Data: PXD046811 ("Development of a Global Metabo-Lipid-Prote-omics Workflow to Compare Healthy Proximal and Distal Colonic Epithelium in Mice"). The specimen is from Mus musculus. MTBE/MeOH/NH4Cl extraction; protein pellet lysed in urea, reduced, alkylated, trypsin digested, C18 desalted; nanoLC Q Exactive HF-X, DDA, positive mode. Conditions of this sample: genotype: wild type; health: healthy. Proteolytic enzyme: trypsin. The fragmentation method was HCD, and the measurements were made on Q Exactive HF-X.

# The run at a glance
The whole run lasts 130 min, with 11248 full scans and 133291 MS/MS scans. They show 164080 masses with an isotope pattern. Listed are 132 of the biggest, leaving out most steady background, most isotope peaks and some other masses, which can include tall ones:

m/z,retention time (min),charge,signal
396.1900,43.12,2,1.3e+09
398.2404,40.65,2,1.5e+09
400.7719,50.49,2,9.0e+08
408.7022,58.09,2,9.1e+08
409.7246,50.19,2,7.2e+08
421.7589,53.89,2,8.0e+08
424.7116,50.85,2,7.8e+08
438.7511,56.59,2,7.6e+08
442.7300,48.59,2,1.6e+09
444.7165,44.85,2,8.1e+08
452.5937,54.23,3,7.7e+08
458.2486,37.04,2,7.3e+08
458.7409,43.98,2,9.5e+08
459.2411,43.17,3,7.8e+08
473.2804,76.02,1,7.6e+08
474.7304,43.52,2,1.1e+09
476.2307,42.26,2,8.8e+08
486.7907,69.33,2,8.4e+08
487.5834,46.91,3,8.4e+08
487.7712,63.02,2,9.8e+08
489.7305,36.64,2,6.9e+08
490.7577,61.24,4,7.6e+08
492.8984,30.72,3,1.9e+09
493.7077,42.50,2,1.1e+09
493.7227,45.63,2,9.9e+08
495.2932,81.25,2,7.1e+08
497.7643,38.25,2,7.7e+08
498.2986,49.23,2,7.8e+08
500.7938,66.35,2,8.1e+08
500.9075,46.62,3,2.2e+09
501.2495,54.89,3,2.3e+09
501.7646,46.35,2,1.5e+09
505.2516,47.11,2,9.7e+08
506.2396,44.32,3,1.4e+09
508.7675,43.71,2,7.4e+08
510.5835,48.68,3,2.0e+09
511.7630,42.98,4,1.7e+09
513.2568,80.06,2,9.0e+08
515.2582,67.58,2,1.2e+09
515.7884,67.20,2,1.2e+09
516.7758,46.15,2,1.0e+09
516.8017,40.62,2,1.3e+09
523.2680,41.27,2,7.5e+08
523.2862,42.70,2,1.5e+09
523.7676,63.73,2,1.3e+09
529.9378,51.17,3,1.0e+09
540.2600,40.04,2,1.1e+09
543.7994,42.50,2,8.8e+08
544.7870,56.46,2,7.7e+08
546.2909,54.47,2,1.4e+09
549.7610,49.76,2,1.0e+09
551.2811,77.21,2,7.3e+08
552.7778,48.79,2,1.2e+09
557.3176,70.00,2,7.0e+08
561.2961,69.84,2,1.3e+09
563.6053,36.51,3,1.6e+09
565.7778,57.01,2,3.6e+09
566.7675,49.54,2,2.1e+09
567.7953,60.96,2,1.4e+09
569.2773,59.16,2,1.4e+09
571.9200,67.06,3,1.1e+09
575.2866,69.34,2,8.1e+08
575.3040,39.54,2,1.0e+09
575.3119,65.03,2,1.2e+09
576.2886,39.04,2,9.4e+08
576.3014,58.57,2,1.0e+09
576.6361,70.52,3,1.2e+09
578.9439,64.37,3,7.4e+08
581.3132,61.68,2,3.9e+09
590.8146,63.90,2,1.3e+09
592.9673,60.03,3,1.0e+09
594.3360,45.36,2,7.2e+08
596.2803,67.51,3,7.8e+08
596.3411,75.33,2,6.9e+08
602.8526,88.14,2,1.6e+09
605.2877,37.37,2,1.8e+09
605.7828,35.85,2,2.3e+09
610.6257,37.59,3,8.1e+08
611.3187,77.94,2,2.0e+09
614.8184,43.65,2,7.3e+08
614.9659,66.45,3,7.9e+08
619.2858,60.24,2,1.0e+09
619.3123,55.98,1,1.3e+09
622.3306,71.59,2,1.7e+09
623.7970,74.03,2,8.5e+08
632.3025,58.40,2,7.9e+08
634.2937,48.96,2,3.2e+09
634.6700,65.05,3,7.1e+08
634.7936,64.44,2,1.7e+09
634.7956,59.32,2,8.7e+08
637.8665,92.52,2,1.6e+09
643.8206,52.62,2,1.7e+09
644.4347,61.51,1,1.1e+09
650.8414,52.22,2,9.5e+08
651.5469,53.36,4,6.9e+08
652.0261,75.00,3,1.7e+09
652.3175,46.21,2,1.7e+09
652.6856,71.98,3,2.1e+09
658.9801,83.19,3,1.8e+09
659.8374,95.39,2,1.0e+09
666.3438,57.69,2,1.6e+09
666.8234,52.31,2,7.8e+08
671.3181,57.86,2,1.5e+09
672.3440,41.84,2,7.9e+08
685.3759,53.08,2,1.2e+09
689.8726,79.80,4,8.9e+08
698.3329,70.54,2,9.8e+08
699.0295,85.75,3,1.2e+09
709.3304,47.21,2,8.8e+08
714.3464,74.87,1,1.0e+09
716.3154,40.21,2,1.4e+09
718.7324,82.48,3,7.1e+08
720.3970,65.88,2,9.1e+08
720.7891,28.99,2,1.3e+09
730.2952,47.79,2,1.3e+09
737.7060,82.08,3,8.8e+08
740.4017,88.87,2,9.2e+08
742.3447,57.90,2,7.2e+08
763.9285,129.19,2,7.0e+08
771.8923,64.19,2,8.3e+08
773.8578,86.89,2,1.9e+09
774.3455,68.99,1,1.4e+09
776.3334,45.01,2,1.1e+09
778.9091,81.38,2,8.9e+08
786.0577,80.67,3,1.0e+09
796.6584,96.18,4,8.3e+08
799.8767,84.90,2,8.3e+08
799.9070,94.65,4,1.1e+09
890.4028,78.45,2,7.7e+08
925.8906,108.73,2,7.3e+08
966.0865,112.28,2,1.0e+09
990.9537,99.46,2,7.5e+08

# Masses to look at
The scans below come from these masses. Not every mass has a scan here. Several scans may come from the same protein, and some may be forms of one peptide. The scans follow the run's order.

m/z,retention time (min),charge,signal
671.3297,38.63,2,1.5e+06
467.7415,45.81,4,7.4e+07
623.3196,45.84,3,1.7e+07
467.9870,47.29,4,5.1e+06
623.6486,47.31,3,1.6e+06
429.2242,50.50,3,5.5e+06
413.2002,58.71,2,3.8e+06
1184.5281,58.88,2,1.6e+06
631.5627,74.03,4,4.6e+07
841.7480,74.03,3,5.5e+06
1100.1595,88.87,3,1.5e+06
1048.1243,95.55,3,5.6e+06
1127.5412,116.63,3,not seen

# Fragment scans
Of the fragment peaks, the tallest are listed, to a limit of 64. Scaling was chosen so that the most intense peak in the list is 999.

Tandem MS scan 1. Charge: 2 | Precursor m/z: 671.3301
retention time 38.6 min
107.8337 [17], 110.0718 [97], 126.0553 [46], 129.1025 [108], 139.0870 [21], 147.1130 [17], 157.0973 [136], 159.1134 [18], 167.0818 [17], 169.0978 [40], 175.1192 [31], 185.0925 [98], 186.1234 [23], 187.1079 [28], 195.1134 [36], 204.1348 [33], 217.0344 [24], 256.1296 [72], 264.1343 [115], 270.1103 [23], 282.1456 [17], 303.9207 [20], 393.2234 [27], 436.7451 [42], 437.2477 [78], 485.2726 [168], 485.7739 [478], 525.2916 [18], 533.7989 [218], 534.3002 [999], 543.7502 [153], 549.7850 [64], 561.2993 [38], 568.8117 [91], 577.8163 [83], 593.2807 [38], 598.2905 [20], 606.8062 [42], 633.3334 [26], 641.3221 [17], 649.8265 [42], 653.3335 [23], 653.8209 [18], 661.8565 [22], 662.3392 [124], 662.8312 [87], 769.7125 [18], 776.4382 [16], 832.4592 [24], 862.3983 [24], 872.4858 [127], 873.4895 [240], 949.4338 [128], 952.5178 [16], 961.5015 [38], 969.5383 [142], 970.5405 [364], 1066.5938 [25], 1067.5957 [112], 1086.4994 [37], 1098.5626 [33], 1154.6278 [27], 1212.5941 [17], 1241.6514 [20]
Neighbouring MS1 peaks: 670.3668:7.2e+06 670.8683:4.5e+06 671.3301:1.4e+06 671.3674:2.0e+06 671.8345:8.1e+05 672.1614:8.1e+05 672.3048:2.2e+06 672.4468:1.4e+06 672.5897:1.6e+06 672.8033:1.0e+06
Assignment: (+43.01)-LVHSNDGTQTAR 65%
Source protein: Smoothelin (Smtn, Q921U8), if the peptide is right
Fragment ions: 110.0718 [imm(H)], 129.1025 [a1], 157.0973 [b1], 175.1192 [y1], 393.2234 [b3], 543.7502 [y10++], 593.2807 [y11++], 633.3334 [y6], 862.3983 [y8], 949.4338 [y9], 1086.4994 [y10]

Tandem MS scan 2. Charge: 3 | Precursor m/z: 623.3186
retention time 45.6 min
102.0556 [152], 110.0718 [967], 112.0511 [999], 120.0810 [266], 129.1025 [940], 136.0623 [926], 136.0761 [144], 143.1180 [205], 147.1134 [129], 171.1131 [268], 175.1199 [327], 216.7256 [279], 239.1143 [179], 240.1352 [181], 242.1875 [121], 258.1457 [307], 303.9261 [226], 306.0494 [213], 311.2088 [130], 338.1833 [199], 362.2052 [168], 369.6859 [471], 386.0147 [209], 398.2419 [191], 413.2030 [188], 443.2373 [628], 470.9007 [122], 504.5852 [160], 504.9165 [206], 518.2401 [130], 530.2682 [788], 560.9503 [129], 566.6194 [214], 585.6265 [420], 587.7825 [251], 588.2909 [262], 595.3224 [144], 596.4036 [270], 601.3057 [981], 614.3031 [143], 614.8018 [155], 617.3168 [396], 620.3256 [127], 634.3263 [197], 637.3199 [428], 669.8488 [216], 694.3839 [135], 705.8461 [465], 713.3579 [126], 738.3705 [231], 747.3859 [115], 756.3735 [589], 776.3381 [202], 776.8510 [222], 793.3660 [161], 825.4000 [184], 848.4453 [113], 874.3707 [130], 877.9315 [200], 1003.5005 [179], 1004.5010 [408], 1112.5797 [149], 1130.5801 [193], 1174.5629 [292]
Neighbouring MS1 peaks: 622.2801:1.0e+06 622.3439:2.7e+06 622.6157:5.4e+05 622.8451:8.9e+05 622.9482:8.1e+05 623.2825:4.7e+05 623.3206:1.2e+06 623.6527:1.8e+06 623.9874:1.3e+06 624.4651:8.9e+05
Assignment: LGSVTHVTTFSHASPGNR 99%
Source protein: Smoothelin (Smtn, Q921U8)
Fragment ions: 110.0718 [imm(H)], 120.0810 [imm(F)], 143.1180 [a2], 171.1131 [b2], 175.1199 [y1], 239.1143 [internal TH], 240.1352 [b3-H2O], 258.1457 [b3], 338.1833 [internal VTH], 369.6859 [y7++], 413.2030 [y8++], 443.2373 [y4], 530.2682 [y5], 566.6194 [y16+++], 585.6265 [y17+++], 587.7825 [y11++], 595.3224 [b6], 601.3057 [y6], 617.3168 [prec-H2O+++], 634.3263 [b12++], 637.3199 [y12++], 669.8488 [b13++], 694.3839 [b7], 705.8461 [y13++], 713.3579 [b14++], 738.3705 [y7], 756.3735 [y14++], 825.4000 [y8], 877.9315 [y17++], 1112.5797 [b11-H2O], 1130.5801 [b11], 1174.5629 [y11]

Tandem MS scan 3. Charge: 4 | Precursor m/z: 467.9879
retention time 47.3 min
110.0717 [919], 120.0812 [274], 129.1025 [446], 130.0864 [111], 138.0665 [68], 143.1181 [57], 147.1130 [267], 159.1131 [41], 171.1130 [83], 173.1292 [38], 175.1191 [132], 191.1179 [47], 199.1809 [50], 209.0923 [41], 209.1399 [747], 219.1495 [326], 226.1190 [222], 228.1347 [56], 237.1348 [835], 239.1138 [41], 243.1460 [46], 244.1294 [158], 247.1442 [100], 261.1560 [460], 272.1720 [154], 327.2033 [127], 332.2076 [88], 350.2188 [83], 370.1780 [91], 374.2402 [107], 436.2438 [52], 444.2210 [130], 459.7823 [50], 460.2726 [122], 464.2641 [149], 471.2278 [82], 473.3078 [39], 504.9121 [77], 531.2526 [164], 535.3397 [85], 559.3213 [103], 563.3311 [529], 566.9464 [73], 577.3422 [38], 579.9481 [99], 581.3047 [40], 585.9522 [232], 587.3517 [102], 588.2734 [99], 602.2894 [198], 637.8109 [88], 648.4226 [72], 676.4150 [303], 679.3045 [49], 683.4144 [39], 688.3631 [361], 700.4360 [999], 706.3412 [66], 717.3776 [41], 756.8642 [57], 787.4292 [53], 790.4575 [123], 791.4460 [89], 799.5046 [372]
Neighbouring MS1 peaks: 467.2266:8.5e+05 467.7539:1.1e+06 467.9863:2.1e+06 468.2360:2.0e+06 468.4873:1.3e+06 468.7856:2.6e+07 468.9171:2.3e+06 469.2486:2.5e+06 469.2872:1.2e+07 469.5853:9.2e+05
Against scan 2, this peptide measures about 0.99 Da heavier. Recurring here: that scan's b2 and y1. Moved by the same mass, divided by the ion's charge: that scan's y4 to 444.2210, y5 to 531.2526, y6 to 602.2894, y7++ to 370.1780, y11++ to 588.2734.
Assignment: LGSVTHVTTFSHASPGN(+0.98)R 95%
Source protein: Smoothelin (Smtn, Q921U8)
Fragment ions: 110.0717 [imm(H)], 120.0812 [imm(F)], 143.1181 [a2], 171.1130 [b2], 175.1191 [y1], 226.1190 [internal GSV-H2O], 244.1294 [internal GSV], 370.1780 [y7++], 444.2210 [y4], 471.2278 [y13+++], 504.9121 [y14+++], 531.2526 [y5], 566.9464 [y16+++], 585.9522 [y17+++], 588.2734 [y11++], 602.2894 [y6], 637.8109 [y12++], 706.3412 [y13++], 756.8642 [y14++]

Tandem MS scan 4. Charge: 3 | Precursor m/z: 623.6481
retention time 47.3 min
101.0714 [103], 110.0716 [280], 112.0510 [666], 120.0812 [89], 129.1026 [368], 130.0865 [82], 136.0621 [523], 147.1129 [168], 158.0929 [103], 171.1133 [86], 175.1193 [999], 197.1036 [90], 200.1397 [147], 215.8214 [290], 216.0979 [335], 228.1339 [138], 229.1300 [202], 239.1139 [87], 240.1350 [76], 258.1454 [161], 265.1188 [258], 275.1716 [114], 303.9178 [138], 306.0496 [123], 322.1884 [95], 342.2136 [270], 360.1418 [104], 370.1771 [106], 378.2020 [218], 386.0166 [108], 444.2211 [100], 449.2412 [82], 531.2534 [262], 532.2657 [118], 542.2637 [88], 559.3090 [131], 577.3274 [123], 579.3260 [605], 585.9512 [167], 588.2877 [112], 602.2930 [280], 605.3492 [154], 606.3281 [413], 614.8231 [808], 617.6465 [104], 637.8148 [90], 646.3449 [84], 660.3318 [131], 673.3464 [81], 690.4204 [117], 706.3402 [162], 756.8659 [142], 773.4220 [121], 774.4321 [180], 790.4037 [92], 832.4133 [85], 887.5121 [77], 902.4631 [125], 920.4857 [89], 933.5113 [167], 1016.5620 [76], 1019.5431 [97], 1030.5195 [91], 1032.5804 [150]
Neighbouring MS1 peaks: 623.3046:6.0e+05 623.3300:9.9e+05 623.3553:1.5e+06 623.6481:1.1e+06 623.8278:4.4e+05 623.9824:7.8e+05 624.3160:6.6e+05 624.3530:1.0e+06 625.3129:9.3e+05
The same neutral mass as scan 3, in a different charge state and at about the same time. The peaks in common include scan 3's y4, y5, y6, y7++, y12++, y13++, y14++ and y17+++.
Assignment: LGSVTHVTTFSHASPGN(+0.98)R 98%
Source protein: Smoothelin (Smtn, Q921U8)
Fragment ions: 110.0716 [imm(H)], 120.0812 [imm(F)], 158.0929 [y1-NH3], 171.1133 [b2], 175.1193 [y1], 240.1350 [b3-H2O], 258.1454 [b3], 370.1771 [y7++], 444.2211 [y4], 449.2412 [internal VTTF], 531.2534 [y5], 585.9512 [y17+++], 602.2930 [y6], 617.6465 [prec-H2O+++], 637.8148 [y12++], 706.3402 [y13++], 756.8659 [y14++], 790.4037 [b16++]

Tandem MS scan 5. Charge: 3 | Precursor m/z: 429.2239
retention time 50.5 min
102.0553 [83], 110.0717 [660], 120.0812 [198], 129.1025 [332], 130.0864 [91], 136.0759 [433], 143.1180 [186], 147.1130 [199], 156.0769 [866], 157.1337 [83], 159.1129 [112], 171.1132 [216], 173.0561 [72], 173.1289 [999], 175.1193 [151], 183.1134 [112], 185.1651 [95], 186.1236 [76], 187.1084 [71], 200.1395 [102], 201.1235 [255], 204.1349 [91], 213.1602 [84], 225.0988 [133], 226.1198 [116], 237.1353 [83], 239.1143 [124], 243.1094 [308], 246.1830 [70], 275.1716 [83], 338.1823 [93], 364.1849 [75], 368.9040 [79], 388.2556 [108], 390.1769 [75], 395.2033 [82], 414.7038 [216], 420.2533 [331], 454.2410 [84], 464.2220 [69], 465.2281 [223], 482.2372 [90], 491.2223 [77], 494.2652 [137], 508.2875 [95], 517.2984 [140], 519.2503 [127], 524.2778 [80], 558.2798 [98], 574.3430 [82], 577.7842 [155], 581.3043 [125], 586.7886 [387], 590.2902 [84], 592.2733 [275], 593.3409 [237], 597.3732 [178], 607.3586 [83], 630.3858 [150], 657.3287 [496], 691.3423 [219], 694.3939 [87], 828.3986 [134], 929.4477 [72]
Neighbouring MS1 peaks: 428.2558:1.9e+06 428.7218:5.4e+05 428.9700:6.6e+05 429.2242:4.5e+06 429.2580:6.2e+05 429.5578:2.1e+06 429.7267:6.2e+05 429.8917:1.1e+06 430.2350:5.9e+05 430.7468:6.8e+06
Relative to scan 2, the neutral mass is about 582.28 Da lighter. Recurring here: scan 2's b2 and b7. Shifted by that mass, divided by the ion's charge: scan 2's y8 to 243.1094 (y2 here), y11 to 592.2733 (y5 here), y13++ to 414.7038 (y7++ here), y14++ to 465.2281 (y8++ here), y17++ to 586.7886 (y11++ here).
Assignment: LGSVTHVTTFSH 99%
Source protein: Smoothelin (Smtn, Q921U8)
Fragment ions: 110.0717 [imm(H)], 120.0812 [imm(F)], 143.1180 [a2], 156.0769 [y1], 171.1132 [b2], 225.0988 [y2-H2O], 243.1094 [y2], 338.1823 [internal VTH], 390.1769 [y3], 414.7038 [y7++], 465.2281 [y8++], 491.2223 [y4], 558.2798 [y10++], 577.7842 [y11-H2O++], 586.7886 [y11++], 592.2733 [y5], 691.3423 [y6], 694.3939 [b7], 828.3986 [y7], 929.4477 [y8]

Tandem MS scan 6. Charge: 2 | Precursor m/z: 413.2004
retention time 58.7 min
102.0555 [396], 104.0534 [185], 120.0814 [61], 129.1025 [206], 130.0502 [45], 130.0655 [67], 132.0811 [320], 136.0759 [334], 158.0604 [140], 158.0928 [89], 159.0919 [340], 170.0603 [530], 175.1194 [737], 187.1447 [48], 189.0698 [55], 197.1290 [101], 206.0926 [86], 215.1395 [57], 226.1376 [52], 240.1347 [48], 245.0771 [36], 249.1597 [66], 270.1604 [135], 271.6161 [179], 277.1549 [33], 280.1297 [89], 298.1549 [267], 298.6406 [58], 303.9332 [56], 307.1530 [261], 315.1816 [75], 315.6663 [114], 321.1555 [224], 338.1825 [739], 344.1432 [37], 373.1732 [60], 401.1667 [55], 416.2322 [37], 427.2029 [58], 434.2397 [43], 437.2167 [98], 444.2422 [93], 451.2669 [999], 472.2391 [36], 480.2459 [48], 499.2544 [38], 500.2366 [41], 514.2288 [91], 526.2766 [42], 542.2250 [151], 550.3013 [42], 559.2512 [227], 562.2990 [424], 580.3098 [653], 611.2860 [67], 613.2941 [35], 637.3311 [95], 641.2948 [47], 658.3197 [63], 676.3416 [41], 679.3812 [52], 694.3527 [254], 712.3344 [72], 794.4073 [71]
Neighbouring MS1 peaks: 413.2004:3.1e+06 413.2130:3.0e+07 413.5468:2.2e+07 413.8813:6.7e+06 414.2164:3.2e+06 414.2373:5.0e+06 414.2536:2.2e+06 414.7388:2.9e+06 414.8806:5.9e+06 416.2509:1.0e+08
Assignment: MGSIFDR 99%
Source protein: Smoothelin (Smtn, Q921U8)
Fragment ions: 104.0534 [imm(M)], 120.0814 [imm(F)], 158.0928 [y1-NH3], 175.1194 [y1], 189.0698 [b2], 437.2167 [y3], 550.3013 [y4], 637.3311 [y5], 676.3416 [y6-H2O], 694.3527 [y6]
Probable co-eluting peptide: WKEDVELYR, charge 3, m/z 413.21; its peaks: 315.1816 [b2], 338.1825 [y2], 451.2669 [y3], 559.2512 [b4], 580.3098 [y4], 658.3197 [b5], 679.3812 [y5], 794.4073 [y6]

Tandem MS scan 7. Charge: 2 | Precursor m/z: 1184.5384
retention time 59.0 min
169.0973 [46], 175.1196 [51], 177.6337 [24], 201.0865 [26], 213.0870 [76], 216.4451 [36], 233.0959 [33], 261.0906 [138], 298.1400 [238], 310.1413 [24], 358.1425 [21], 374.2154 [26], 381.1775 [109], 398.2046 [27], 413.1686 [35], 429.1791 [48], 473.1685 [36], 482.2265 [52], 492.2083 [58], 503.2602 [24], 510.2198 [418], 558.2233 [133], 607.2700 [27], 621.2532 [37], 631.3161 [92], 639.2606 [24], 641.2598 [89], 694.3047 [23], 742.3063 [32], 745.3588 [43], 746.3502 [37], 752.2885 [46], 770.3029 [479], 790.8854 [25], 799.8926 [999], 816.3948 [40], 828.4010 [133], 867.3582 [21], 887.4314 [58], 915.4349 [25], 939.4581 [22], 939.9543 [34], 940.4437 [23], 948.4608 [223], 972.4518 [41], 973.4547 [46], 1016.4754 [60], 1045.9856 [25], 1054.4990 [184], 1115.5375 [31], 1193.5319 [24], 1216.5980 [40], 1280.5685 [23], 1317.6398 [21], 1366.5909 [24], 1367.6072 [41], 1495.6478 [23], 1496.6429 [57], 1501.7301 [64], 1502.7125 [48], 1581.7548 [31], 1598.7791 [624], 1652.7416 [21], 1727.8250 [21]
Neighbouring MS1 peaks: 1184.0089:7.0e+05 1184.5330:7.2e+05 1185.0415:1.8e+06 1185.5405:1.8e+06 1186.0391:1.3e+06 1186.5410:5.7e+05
Assignment: MEPDPAEPPSTTVEAANGAEQAR 99%
Source protein: Smoothelin (Smtn, Q921U8)
Fragment ions: 169.0973 [internal PA], 175.1196 [y1], 201.0865 [internal AE], 213.0870 [internal PD], 233.0959 [a2], 261.0906 [b2], 298.1400 [internal PAE], 310.1413 [internal PDP], 358.1425 [b3], 374.2154 [y3], 381.1775 [internal PDPA], 413.1686 [internal DPAE], 473.1685 [b4], 503.2602 [y4], 510.2198 [internal PDPAE], 607.2700 [internal PDPAEP], 631.3161 [y6], 641.2598 [b6], 742.3063 [a7], 745.3588 [y7], 752.2885 [b7-H2O], 770.3029 [b7], 790.8854 [y16-H2O++], 799.8926 [y16++], 816.3948 [y8], 867.3582 [b8], 887.4314 [y9], 939.4581 [y19-H2O++], 939.9543 [y19-NH3++], 948.4608 [y19++], 1016.4754 [y10], 1045.9856 [y21-NH3++], 1054.4990 [y21++], 1115.5375 [y11], 1216.5980 [y12], 1317.6398 [y13], 1501.7301 [y15], 1581.7548 [y16-NH3], 1598.7791 [y16], 1727.8250 [y17]

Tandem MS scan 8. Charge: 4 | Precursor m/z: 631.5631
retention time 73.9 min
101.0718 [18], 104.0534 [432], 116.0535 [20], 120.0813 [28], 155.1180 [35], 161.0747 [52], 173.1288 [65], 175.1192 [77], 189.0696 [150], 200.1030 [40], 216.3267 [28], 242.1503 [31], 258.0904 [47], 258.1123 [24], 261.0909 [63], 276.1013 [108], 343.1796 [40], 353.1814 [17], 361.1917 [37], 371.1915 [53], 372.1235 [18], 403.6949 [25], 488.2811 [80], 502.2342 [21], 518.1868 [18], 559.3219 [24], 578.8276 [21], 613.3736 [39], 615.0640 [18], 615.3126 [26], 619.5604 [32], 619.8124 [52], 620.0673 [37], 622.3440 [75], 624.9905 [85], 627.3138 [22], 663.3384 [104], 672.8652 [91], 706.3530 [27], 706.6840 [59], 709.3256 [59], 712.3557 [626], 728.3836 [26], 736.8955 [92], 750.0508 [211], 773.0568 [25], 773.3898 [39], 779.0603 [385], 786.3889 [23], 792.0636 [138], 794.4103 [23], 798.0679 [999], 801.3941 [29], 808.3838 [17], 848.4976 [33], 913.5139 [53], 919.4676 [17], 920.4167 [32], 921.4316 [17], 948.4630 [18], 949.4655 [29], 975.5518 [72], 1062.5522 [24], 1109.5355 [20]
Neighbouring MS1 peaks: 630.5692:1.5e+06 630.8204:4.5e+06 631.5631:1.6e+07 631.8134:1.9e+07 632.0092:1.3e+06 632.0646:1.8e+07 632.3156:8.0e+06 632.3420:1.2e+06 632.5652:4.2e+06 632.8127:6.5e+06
Assignment: MGSIFDREDQTSSRPGSLAALER 99%
Source protein: Smoothelin (Smtn, Q921U8)
Fragment ions: 101.0718 [imm(Q)], 104.0534 [imm(M)], 120.0813 [imm(F)], 161.0747 [a2], 175.1192 [y1], 189.0696 [b2], 258.0904 [b3-H2O], 276.1013 [b3], 488.2811 [y4], 559.3219 [y5], 578.8276 [y11++], 622.3440 [y12++], 624.9905 [y17+++], 663.3384 [y18+++], 672.8652 [y13++], 712.3557 [y19+++], 728.3836 [y14-NH3++], 736.8955 [y14++], 750.0508 [y20+++], 779.0603 [y21+++], 794.4103 [y15++], 798.0679 [y22+++], 913.5139 [y9]

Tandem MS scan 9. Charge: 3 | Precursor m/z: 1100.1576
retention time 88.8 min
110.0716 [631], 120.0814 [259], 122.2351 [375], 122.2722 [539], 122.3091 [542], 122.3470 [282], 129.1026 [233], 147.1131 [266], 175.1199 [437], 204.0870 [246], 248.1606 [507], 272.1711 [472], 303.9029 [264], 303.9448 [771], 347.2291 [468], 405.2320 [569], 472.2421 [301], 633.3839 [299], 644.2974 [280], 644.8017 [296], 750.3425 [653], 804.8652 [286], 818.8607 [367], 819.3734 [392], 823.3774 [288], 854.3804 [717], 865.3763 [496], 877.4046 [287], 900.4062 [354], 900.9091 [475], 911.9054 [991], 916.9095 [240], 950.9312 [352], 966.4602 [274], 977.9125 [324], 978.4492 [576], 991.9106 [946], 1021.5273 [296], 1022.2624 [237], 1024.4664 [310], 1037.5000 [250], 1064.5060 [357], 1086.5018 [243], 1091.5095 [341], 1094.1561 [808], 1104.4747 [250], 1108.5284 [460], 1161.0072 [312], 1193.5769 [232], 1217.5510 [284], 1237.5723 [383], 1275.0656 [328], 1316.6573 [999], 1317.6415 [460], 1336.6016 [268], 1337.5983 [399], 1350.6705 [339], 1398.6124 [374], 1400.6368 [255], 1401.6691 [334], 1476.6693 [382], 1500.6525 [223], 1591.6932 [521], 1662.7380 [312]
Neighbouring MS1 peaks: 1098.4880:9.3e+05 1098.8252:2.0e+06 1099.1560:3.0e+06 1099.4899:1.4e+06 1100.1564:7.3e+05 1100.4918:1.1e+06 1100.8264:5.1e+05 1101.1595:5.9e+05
Assignment: RQNFEMAFSSAETHADC(+57.02)PQLLDTEDMVR 99%
Source protein: a variant or close relative of Smoothelin (Smtn, Q921U8)
Fragment ions: 110.0716 [imm(H)], 120.0814 [imm(F)], 175.1199 [y1], 405.2320 [y3], 750.3425 [y6], 818.8607 [b14++], 823.3774 [y14-NH3++], 854.3804 [b15++], 865.3763 [y7], 877.4046 [b7], 900.4062 [y15++], 900.9091 [y15++ M+1], 911.9054 [b16++], 950.9312 [y16++], 978.4492 [y8], 991.9106 [b17++], 1024.4664 [b8], 1094.1561 [prec-H2O+++], 1104.4747 [b19++], 1161.0072 [b20++], 1217.5510 [b21++], 1275.0656 [b22++], 1316.6573 [y11], 1398.6124 [b12], 1476.6693 [y12], 1591.6932 [y13], 1662.7380 [y14]

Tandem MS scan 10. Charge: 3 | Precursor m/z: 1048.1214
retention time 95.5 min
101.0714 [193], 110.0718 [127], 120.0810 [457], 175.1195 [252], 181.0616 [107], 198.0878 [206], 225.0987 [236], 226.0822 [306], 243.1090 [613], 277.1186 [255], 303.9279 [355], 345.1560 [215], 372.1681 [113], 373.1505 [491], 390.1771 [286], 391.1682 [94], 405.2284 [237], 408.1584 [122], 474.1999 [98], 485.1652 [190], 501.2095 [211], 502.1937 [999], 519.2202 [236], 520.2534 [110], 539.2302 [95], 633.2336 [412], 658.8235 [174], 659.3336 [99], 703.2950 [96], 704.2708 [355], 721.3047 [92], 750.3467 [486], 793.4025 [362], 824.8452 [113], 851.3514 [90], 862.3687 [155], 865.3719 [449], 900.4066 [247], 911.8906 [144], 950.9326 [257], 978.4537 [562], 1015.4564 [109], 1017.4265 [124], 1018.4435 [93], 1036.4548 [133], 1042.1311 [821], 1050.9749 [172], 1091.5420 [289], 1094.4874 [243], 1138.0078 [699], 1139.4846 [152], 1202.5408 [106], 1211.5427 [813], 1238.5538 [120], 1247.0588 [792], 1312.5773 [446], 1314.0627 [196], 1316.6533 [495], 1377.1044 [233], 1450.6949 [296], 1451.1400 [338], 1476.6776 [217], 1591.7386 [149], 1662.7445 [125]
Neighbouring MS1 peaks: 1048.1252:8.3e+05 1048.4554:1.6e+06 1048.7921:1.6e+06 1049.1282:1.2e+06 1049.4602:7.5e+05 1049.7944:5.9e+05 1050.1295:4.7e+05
Against scan 9, this peptide measures about 156.11 Da lighter. Shared peaks include that scan's y6, y7, y8, y11, y12, y14, y15++ and y16++. Moved by the same mass: that scan's b7 to 721.3047 (b6 here).
Assignment: QNFEMAFSSAETHADC(+57.02)PQLLDTEDMVR 99%
Source protein: a variant or close relative of Smoothelin (Smtn, Q921U8)
Fragment ions: 101.0714 [a1], 110.0718 [imm(H)], 120.0810 [imm(F)], 175.1195 [y1], 225.0987 [b2-H2O], 226.0822 [b2-NH3], 243.1090 [b2], 277.1186 [internal FE], 372.1681 [b3-H2O], 373.1505 [b3-NH3], 390.1771 [b3], 405.2284 [y3], 408.1584 [internal FEM], 501.2095 [b4-H2O], 502.1937 [b4-NH3], 519.2202 [b4], 520.2534 [y4], 633.2336 [b5-NH3], 658.8235 [y11++], 703.2950 [b6-H2O], 704.2708 [b6-NH3], 721.3047 [b6], 750.3467 [y6], 824.8452 [b15-H2O++], 851.3514 [b7-NH3], 865.3719 [y7], 900.4066 [y15++], 950.9326 [y16++], 978.4537 [y8], 1015.4564 [y17++], 1042.1311 [prec-H2O+++], 1050.9749 [y18++], 1091.5420 [y9], 1094.4874 [y19++], 1138.0078 [y20++], 1202.5408 [y21-H2O++], 1211.5427 [y21++], 1247.0588 [y22++], 1312.5773 [y23++], 1316.6533 [y11], 1377.1044 [y24++], 1476.6776 [y12], 1662.7445 [y14]

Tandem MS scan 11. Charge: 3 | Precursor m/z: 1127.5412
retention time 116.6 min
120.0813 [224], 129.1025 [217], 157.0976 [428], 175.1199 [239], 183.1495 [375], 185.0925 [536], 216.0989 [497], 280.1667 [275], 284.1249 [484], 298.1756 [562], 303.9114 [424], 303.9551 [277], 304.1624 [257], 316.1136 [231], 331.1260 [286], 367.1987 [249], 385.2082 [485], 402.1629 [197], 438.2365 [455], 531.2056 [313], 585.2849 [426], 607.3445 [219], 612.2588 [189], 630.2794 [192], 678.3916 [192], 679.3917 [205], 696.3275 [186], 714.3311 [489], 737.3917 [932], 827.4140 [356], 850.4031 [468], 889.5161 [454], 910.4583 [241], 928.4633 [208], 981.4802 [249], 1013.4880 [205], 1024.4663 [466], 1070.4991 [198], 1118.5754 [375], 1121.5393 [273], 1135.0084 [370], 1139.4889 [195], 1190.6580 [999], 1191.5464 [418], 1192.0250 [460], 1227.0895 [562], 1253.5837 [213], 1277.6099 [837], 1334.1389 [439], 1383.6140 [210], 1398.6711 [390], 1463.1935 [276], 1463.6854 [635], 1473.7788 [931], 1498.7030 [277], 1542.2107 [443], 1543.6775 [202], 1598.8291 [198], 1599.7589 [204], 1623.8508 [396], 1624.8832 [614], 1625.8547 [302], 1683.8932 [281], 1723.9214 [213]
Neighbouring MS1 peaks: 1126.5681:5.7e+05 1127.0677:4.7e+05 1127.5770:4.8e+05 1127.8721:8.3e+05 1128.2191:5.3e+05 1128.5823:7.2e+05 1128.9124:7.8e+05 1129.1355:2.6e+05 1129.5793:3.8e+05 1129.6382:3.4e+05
Assignment: SPLSAEELTAIEDEGVLDKMLDQTTNFEER 99%
Source protein: Smoothelin (Smtn, Q921U8)
Fragment ions: 120.0813 [imm(F)], 157.0976 [a2], 175.1199 [y1], 185.0925 [b2], 280.1667 [b3-H2O], 298.1756 [b3], 304.1624 [y2], 367.1987 [b4-H2O], 385.2082 [b4], 438.2365 [b5-H2O], 585.2849 [b6], 696.3275 [b7-H2O], 714.3311 [b7], 827.4140 [b8], 910.4583 [b9-H2O], 928.4633 [b9], 981.4802 [b10-H2O], 1024.4663 [y8], 1070.4991 [y18++], 1121.5393 [b21++], 1135.0084 [y19++], 1139.4889 [y9], 1191.5464 [y20++], 1227.0895 [y21++], 1277.6099 [y22++], 1334.1389 [y23++], 1383.6140 [y11], 1398.6711 [y24++], 1463.1935 [y25++], 1463.6854 [y25++ M+1], 1498.7030 [y26++], 1542.2107 [y27++]
Probable co-eluting peptide: SQDAEVGDGTTSVTLLAAEFLK, charge 2, m/z 1126.57; its peaks: 216.0989 [b2], 331.1260 [b3], 402.1629 [b4], 531.2056 [b5], 607.3445 [y5]

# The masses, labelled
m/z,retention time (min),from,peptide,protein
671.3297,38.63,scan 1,(+43.01)-LVHSNDGTQTAR (uncertain),"Smtn, if the peptide is right"
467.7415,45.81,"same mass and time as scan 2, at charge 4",LGSVTHVTTFSHASPGNR,Smtn
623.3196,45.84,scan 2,LGSVTHVTTFSHASPGNR,Smtn
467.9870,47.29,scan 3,LGSVTHVTTFSHASPGN(+0.98)R,Smtn
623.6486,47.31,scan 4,LGSVTHVTTFSHASPGN(+0.98)R,Smtn
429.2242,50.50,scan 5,LGSVTHVTTFSH,Smtn
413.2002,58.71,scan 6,MGSIFDR,Smtn
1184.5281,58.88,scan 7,MEPDPAEPPSTTVEAANGAEQAR,Smtn
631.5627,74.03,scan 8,MGSIFDREDQTSSRPGSLAALER,Smtn
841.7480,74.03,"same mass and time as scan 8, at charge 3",MGSIFDREDQTSSRPGSLAALER,Smtn
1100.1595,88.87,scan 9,RQNFEMAFSSAETHADC(+57.02)PQLLDTEDMVR,a variant or close relative of Smtn
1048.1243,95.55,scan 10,QNFEMAFSSAETHADC(+57.02)PQLLDTEDMVR,a variant or close relative of Smtn
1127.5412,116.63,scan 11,SPLSAEELTAIEDEGVLDKMLDQTTNFEER,Smtn

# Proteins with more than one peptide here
- Scans 2, 3, 4, 5, 6, 7, 8, 9, 10 and 11: 8 peptides of Smoothelin (Smtn, Q921U8) or of its close relatives. Scan 1 may belong here too.